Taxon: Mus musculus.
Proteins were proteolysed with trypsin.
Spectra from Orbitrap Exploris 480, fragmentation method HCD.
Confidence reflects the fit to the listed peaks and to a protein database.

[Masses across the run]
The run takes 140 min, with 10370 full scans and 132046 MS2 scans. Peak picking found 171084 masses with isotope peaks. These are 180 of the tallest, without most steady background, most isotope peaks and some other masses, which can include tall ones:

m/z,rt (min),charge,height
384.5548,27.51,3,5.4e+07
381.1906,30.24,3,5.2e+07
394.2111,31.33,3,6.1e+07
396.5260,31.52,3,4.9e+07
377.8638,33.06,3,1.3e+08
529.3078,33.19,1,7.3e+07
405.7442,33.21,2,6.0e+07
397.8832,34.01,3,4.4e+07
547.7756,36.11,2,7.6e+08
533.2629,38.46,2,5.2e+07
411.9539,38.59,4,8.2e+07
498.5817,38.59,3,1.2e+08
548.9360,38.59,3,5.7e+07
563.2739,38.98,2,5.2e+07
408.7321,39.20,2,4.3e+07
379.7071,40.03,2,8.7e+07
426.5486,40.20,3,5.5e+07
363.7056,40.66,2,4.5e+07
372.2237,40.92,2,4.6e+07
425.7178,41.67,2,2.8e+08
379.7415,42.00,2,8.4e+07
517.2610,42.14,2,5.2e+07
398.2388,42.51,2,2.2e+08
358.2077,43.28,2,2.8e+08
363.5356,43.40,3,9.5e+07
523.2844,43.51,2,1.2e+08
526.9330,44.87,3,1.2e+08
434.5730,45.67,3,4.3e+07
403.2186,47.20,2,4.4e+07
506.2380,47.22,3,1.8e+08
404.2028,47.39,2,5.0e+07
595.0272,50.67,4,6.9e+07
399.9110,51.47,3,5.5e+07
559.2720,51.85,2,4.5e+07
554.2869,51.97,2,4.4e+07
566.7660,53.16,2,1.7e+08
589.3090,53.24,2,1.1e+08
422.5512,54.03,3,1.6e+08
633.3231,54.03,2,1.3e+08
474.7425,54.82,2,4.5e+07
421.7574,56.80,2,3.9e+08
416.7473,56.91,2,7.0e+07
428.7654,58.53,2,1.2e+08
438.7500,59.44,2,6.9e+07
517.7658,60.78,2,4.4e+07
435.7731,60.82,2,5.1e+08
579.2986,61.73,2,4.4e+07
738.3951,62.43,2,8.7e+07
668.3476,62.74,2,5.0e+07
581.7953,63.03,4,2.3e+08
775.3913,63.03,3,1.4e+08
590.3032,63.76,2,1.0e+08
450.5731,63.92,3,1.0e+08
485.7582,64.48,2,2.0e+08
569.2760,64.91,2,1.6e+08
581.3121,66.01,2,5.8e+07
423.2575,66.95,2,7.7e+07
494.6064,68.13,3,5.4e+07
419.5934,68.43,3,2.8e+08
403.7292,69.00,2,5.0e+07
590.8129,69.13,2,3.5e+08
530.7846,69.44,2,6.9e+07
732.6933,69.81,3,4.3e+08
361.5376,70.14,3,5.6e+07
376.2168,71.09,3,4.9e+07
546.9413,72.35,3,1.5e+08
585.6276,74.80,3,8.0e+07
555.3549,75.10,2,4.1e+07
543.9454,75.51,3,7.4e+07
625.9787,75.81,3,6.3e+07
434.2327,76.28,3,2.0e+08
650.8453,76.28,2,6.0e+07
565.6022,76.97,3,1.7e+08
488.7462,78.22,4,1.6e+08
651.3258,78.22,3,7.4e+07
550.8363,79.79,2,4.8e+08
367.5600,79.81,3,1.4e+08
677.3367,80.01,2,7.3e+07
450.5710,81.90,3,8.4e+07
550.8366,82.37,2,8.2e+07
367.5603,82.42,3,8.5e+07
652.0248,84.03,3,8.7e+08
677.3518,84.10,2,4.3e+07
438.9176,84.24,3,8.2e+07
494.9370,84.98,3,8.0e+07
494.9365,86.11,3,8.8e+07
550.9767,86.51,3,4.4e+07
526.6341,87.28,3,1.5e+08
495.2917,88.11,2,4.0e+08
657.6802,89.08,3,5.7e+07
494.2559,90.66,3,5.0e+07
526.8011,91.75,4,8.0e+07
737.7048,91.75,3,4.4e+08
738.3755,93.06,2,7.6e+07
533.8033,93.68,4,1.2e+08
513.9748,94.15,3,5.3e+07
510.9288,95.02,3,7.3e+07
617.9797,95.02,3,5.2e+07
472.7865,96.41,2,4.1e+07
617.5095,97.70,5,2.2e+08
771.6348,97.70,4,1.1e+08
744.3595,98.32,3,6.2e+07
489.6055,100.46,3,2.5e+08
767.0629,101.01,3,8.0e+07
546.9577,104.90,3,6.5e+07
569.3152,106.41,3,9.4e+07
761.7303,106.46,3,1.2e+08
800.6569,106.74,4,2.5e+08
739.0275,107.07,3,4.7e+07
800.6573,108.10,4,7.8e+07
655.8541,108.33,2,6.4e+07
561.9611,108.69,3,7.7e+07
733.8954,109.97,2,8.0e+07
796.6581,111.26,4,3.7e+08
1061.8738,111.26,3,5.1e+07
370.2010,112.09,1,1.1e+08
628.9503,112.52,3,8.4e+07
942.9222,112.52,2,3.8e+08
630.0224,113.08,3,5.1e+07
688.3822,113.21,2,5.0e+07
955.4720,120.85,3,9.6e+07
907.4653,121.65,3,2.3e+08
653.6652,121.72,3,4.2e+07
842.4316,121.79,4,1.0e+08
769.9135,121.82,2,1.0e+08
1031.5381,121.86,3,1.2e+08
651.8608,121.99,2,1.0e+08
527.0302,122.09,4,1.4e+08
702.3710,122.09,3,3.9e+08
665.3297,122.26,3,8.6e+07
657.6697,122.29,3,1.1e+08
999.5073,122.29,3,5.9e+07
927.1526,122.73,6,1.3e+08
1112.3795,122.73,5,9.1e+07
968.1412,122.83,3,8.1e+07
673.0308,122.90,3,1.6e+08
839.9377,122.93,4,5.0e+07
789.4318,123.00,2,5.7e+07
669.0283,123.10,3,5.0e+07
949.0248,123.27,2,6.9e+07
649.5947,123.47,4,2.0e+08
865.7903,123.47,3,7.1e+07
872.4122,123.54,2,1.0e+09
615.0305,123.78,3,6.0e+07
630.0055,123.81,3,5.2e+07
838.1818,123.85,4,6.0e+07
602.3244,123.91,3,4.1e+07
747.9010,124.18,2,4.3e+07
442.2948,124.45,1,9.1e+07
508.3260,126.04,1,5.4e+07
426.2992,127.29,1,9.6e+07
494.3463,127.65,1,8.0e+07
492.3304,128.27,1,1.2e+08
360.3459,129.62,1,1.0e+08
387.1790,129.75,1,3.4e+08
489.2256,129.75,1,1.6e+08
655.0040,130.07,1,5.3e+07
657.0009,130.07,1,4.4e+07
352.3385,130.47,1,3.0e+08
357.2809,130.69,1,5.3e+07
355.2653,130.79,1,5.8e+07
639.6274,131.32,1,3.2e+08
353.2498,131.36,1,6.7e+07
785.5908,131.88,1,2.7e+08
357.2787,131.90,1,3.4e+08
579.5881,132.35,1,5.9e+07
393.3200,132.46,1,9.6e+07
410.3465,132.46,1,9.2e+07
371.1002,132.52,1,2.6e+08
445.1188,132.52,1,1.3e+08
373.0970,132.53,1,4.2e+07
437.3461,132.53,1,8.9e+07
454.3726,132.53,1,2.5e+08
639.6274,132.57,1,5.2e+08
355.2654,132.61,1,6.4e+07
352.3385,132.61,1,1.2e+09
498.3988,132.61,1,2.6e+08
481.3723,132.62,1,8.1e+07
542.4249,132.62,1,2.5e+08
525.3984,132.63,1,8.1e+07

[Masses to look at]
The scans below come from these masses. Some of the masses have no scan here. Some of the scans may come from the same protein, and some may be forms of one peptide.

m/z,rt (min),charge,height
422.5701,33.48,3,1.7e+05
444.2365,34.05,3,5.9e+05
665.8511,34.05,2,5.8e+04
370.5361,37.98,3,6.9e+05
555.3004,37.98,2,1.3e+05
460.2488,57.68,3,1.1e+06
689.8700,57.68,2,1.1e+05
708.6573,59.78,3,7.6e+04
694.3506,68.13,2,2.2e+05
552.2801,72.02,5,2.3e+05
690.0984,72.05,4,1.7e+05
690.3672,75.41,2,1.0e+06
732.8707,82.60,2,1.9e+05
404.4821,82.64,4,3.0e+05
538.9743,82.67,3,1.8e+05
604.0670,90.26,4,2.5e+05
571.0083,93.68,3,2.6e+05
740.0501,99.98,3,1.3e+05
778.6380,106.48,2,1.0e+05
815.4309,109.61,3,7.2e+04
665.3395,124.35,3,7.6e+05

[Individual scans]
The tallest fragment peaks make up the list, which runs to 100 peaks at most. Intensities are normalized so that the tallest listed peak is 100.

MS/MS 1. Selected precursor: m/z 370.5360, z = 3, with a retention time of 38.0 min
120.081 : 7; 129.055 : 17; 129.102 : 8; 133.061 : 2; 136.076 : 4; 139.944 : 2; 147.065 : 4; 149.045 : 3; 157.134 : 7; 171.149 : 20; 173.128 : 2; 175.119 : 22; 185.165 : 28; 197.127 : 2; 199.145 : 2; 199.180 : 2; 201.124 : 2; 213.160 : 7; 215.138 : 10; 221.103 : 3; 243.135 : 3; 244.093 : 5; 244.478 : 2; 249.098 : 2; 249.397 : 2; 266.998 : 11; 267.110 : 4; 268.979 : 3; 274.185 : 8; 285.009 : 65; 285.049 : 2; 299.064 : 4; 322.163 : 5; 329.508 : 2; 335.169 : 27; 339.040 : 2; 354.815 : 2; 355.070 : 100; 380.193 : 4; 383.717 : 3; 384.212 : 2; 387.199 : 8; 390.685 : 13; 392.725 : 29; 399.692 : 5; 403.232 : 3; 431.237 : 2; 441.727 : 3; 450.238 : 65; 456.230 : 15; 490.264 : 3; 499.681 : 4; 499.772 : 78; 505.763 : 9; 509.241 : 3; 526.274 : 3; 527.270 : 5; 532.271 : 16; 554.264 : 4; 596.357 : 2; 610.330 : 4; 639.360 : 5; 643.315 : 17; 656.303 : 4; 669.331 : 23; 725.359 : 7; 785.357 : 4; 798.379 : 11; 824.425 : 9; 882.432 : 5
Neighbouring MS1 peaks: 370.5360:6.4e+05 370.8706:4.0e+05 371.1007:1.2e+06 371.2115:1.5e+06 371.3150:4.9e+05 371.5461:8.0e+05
Sequence: VVLEHEEVR (0.99)
Annotated peaks: 335.17: y5²⁺; 669.33: y5; 175.12: y1; 171.15: a2; 532.27: y4; 456.23: y7²⁺; 390.69: y6-H2O²⁺; 798.38: y6; 505.76: y8²⁺; 274.19: y2; 399.69: y6²⁺; 380.19: int(LEH); 403.23: y3; 199.15: b2

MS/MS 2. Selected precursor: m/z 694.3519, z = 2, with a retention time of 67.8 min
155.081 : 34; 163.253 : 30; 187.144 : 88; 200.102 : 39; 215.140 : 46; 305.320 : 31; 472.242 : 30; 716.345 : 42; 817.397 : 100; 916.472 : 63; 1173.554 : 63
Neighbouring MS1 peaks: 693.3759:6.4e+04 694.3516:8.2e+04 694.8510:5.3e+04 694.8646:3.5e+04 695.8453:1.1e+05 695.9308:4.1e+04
Sequence: TLEQVTAHFEGR (0.90)
Annotated peaks: 817.40: y7; 187.14: a2; 916.47: y8; 1173.55: y10; 215.14: b2; 716.35: y6; 472.24: b4

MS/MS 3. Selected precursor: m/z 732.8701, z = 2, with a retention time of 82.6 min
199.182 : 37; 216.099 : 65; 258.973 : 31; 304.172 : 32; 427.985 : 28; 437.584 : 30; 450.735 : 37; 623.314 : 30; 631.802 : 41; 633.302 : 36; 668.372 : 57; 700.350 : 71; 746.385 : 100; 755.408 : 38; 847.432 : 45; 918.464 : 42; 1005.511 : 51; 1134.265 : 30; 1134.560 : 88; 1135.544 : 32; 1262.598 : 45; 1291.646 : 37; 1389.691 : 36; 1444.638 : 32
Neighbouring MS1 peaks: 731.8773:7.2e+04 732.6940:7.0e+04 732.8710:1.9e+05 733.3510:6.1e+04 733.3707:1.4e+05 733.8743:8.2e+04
Sequence: RAEEFLTASQEAL (0.99)
Annotated peaks: 746.39: b6; 1005.51: b9; 847.43: b7; 1262.60: b11; 918.46: b8; 631.80: b11²⁺; 450.74: b8-H2O²⁺; 633.30: b5

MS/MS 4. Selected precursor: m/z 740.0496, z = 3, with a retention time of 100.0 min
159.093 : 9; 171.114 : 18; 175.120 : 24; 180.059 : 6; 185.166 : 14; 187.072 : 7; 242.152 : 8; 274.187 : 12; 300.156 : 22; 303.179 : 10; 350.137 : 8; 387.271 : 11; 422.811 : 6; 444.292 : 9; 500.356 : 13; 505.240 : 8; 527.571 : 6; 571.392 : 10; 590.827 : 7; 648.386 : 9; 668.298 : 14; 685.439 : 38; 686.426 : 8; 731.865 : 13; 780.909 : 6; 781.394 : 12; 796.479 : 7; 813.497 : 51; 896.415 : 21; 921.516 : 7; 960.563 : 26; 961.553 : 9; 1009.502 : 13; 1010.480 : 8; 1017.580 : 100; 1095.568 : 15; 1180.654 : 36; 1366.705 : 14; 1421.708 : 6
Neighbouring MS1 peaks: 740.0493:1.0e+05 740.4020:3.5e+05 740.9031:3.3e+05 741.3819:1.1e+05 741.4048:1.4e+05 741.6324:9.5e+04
Sequence: IIASHQMLSGGIIDIYSDQR via the M+1 peak (0.90)
Annotated peaks: 175.12: y1; 896.42: y7; 1095.57: b11; 668.30: y5; 1009.50: y8; 303.18: y2; 505.24: y4

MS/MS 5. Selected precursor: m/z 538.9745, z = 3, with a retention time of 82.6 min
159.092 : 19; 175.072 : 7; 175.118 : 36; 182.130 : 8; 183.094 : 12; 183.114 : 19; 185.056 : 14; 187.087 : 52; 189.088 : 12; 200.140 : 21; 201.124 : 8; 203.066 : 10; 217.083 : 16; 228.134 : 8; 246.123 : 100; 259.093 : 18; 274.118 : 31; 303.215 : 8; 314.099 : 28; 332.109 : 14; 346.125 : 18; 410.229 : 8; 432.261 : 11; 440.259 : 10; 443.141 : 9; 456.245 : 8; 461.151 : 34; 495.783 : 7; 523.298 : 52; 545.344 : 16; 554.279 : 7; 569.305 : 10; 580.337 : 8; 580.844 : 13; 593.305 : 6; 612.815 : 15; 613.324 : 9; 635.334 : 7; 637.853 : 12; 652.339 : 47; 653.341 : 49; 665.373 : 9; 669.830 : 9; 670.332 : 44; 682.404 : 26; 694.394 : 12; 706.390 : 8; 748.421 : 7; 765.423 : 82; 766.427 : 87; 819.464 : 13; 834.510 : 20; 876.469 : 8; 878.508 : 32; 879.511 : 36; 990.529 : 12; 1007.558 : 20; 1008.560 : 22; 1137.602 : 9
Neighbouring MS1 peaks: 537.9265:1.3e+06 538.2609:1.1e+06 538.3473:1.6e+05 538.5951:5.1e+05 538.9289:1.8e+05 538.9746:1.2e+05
Sequence: QVLDGGIIHHISGLR (0.90)
Annotated peaks: 175.12: y1; 682.40: y6; 200.14: a2; 545.34: y5; 819.46: y7; 637.85: y12²⁺; 694.39: y13²⁺; 432.26: y4; 665.37: b7-H2O; 410.23: y7²⁺; 228.13: b2; 580.34: y11²⁺; 456.25: b4
Looks chimeric with: SWDSEEILEGYKR, charge 3, m/z 537.93; its peaks: 274.12: b2; 303.22: y2; 523.30: y4; 652.34: y5; 765.42: y6; 878.51: y7; 1007.56: y8

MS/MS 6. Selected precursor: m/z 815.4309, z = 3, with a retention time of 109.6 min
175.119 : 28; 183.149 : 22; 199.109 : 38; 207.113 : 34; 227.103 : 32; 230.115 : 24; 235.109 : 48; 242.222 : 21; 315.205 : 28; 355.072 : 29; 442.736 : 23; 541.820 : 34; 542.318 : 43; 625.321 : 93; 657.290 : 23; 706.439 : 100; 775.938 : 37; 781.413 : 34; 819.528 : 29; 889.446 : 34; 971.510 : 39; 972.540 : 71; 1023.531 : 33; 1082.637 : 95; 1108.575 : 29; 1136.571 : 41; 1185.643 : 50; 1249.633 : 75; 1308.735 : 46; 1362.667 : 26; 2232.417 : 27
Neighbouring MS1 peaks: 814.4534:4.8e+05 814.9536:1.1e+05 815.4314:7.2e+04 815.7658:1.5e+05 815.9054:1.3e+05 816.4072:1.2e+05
Sequence: LDRDLSTSTFPEPQLLQSIQR (0.90)
Annotated peaks: 1082.64: y9; 1308.74: y11; 542.32: y9²⁺+i; 1136.57: b10; 971.51: b17²⁺; 541.82: y9²⁺; 1108.58: y19²⁺; 175.12: y1; 1362.67: b12

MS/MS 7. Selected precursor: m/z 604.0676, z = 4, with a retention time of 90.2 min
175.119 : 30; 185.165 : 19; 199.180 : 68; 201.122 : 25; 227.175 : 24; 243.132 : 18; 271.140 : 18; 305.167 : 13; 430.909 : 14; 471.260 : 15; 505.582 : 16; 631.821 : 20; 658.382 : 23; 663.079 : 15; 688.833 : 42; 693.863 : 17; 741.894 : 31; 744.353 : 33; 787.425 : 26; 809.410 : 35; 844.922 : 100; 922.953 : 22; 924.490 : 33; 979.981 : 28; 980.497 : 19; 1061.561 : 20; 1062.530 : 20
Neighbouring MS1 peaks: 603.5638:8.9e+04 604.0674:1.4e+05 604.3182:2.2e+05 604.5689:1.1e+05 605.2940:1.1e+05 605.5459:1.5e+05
Sequence: LLEVNGVALQDAEHHEAVEALR (0.99)
Annotated peaks: 844.92: y15²⁺; 199.18: a2; 688.83: y12²⁺; 809.41: y14²⁺; 924.49: y8; 744.35: y13-NH3²⁺; 175.12: y1; 979.98: y18²⁺; 787.43: y7; 227.18: b2; 658.38: y6; 922.95: y17²⁺; 1061.56: y9; 243.13: int(LE); 271.14: int(VNG); 471.26: y4-NH3

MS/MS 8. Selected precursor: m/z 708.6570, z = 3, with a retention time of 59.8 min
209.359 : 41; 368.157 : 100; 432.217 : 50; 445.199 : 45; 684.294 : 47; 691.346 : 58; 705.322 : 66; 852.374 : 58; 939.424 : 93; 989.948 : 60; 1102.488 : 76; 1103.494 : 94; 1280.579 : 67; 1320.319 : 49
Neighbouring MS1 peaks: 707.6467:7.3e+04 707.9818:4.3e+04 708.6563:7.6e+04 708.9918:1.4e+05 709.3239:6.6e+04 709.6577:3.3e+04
Sequence: QQQMVAAHQYSFASDGEAR (0.90)
Annotated peaks: 368.16: b3-NH3; 1103.49: y10+i; 939.42: y9; 1102.49: y10; 705.32: y7; 989.95: y18-NH3²⁺; 852.37: y8; 432.22: y4; 684.29: y12²⁺

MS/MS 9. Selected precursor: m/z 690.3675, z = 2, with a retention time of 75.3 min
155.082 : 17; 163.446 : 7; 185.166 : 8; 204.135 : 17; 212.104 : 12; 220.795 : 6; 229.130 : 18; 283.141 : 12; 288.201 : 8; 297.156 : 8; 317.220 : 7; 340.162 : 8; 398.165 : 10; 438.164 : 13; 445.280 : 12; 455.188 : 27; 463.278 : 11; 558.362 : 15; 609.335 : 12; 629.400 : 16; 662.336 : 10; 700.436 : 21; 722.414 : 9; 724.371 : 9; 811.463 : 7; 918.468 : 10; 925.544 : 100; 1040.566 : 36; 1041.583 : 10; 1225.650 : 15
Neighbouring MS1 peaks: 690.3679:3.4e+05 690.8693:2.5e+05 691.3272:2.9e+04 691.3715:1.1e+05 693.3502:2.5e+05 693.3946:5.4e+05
Sequence: GPGQDPQAALGALGK (0.99)
Annotated peaks: 925.54: y10; 1040.57: y11; 455.19: b5; 700.44: y8; 155.08: b2; 204.14: y2; 629.40: y7; 1225.65: y13; 558.36: y6; 438.16: b5-NH3; 212.10: b3; 445.28: y5; 283.14: int(PGQ); 463.28: y10²⁺; 398.17: int(PGQD); 340.16: b4; 297.16: int(PQA); 317.22: y3; 811.46: y9-NH3

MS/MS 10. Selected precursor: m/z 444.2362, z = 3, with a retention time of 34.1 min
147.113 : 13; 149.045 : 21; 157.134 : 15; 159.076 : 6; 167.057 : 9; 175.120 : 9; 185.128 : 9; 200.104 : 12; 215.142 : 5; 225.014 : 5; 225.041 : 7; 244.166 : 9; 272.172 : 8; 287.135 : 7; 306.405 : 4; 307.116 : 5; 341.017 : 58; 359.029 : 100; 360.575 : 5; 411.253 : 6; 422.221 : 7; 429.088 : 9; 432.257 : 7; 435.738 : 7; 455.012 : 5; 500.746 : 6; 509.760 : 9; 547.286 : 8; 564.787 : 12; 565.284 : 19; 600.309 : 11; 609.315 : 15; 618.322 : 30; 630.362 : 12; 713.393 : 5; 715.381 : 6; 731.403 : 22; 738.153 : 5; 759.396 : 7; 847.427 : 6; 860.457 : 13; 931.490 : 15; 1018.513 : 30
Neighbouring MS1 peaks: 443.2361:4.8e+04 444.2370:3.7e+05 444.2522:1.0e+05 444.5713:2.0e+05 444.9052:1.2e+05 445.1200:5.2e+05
Sequence: IAQSAELADREK (0.99)
Annotated peaks: 618.32: y5; 1018.51: y9; 731.40: y6; 565.28: y10-NH3²⁺; 609.32: y11²⁺; 157.13: a2; 931.49: y8; 860.46: y7; 147.11: y1; 200.10: int(AQ); 564.79: y10-H2O²⁺; 600.31: b6; 185.13: b2; 509.76: y9²⁺; 547.29: y4; 287.14: int(AQS); 432.26: y3; 422.22: y7-NH3²⁺; 159.08: int(SA); 713.39: b7

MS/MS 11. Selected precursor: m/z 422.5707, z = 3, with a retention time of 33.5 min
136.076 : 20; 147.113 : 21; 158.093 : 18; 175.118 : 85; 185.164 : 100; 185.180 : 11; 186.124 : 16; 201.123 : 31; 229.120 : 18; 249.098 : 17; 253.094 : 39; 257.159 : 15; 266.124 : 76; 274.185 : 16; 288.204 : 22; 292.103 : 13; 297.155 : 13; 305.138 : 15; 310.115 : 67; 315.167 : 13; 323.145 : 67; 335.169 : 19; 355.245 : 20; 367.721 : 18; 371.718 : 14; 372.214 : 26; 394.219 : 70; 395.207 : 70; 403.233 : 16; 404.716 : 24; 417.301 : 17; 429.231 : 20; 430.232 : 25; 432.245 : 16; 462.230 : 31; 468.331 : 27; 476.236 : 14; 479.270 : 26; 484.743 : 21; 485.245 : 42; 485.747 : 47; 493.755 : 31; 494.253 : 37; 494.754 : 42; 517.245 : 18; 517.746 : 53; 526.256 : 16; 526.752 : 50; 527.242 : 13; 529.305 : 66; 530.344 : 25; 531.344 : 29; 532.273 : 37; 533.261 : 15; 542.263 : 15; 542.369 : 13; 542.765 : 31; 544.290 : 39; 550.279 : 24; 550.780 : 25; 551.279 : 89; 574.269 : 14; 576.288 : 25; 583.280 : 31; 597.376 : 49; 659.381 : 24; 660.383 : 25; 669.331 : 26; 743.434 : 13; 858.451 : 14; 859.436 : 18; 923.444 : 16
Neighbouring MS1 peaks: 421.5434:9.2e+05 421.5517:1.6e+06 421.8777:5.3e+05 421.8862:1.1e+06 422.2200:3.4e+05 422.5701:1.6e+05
Relative to scan 1, the neutral mass is about 156.10 Da heavier. Recurring here: scan 1's y1, y2, y3, y4, y5 and y5²⁺. Shifted by that mass: that scan's b2 to 355.25 (b3 here).
Sequence: RVVLEHEEVR (0.99)
Annotated peaks: 175.12: y1; 597.38: b5; 532.27: y4; 468.33: b4; 669.33: y5; 355.25: b3; 335.17: y5²⁺; 158.09: y1-NH3; 367.72: b6²⁺; 403.23: y3; 274.19: y2; 432.25: b7²⁺; 257.16: y2-NH3

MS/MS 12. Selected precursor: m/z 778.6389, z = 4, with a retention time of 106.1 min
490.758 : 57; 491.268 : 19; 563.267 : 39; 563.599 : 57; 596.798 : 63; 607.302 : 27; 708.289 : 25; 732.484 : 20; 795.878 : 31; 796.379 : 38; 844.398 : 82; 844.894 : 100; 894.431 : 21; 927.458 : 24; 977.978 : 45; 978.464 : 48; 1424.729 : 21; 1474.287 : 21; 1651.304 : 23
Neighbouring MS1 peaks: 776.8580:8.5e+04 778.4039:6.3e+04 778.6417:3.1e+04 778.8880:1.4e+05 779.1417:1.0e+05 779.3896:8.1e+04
Sequence: IPAYFITVHDPAVPPGEDPDGRYWVSGR (0.60)
Annotated peaks: 844.89: y15²⁺+i; 844.40: y15²⁺; 596.80: y10²⁺; 490.76: y8²⁺; 563.60: y15³⁺+i; 977.98: y18²⁺; 563.27: y15³⁺; 796.38: y14²⁺+i; 795.88: y14²⁺

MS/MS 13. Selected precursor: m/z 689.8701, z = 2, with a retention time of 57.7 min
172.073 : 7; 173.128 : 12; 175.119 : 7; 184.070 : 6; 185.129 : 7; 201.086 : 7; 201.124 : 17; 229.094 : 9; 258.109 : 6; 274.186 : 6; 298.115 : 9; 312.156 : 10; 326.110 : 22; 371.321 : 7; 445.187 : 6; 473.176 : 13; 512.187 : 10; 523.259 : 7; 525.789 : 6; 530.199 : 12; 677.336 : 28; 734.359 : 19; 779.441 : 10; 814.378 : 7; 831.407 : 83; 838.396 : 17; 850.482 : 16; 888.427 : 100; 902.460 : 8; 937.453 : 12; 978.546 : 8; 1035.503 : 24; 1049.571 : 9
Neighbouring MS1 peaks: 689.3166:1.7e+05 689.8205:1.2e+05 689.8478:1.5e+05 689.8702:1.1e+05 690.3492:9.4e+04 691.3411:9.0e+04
Sequence: LSEAQAYVDKVR (0.99)
Annotated peaks: 201.12: b2; 850.48: y7; 173.13: a2; 779.44: y6; 312.16: b3-H2O; 1049.57: y9; 978.55: y8; 175.12: y1; 274.19: y2
Looks chimeric with: GGGGNFGPGPGSNFR, charge 2, m/z 689.32; its peaks: 172.07: b3; 229.09: b4; 523.26: y4; 677.34: y6; 734.36: y7; 831.41: y8; 888.43: y9; 1035.50: y10

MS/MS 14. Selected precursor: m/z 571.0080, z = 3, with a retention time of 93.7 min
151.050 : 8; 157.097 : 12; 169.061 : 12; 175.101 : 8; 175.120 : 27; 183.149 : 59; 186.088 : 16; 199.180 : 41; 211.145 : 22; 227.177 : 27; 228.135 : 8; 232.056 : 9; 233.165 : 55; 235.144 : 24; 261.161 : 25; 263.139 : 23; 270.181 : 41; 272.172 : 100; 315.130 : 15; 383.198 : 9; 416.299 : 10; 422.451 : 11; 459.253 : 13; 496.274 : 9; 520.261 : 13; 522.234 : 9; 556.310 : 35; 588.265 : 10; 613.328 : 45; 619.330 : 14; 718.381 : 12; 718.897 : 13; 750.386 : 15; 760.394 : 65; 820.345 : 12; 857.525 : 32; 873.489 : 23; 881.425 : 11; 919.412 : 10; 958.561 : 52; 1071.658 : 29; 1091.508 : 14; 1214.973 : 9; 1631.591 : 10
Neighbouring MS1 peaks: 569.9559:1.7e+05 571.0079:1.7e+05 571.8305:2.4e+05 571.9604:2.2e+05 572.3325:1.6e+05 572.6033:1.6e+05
Sequence: ILEGQVITGGIVDLKR (0.90)
Annotated peaks: 958.56: y9; 199.18: a2; 270.18: int(GIV); 857.53: y8; 1071.66: y10; 175.12: y1; 227.18: b2; 315.13: int(EGQ); 416.30: y3; 228.14: int(GGI)

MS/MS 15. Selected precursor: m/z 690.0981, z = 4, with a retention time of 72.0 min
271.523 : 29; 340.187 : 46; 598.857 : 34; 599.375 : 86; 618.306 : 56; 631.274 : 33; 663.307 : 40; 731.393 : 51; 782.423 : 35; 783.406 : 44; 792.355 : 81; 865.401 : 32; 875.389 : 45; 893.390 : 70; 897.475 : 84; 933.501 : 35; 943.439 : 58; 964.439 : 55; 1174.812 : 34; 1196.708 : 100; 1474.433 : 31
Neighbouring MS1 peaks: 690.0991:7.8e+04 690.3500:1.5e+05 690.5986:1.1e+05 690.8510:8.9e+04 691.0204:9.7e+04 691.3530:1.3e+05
Sequence: VYREDETATEETHPVSWKPEIIK (0.90)
Annotated peaks: 1196.71: y10; 599.38: y5; 897.48: y15²⁺; 792.36: b6; 893.39: b7; 964.44: b8; 340.19: int(PEI); 875.39: b7-H2O; 663.31: b5; 782.42: y13²⁺; 598.86: y10²⁺; 865.40: a7

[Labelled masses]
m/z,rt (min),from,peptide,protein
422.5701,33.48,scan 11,RVVLEHEEVR,Copg1
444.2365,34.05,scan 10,IAQSAELADREK,Macf1
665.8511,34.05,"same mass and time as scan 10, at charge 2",IAQSAELADREK,Macf1
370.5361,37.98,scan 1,VVLEHEEVR,Copg1
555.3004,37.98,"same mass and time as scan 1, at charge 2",VVLEHEEVR,Copg1
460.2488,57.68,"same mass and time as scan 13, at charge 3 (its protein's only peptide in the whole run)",LSEAQAYVDKVR,Ifit3 (rests on one peptide)
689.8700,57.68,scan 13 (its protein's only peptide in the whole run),LSEAQAYVDKVR,Ifit3 (rests on one peptide)
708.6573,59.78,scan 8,QQQMVAAHQYSFASDGEAR,Tns3
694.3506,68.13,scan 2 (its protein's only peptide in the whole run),TLEQVTAHFEGR,Slc2a8 (rests on one peptide)
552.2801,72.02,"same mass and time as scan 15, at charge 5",VYREDETATEETHPVSWKPEIIK,Plrg1
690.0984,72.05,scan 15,VYREDETATEETHPVSWKPEIIK,Plrg1
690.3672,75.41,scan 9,GPGQDPQAALGALGK,Vars1
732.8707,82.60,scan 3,RAEEFLTASQEAL,Ppp2r5d
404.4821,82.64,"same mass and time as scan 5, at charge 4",QVLDGGIIHHISGLR,Macf1
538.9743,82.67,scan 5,QVLDGGIIHHISGLR,Macf1
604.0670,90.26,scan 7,LLEVNGVALQDAEHHEAVEALR,Scrib
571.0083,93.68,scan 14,ILEGQVITGGIVDLKR,Macf1
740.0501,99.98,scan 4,IIASHQMLSGGIIDIYSDQR via the M+1 peak,Macf1
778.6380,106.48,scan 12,IPAYFITVHDPAVPPGEDPDGRYWVSGR (uncertain),"Vars1, if the peptide is right"
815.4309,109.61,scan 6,LDRDLSTSTFPEPQLLQSIQR,Igtp (or a close relative)
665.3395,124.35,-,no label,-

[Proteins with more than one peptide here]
- Scans 1 and 11: 2 peptides of Coatomer subunit gamma-1 (Copg1, Q9QZE5). These scans cover residues 479-488 of its 874 residues.
- Scans 4, 5, 10 and 14: 4 peptides of Microtubule-actin cross-linking factor 1, isoforms 1/2/3/4 (Macf1, Q9QXZ0). These scans cover residues 2391-2406, 2491-2505, 2710-2729 and 5370-5381 of its 7354 residues.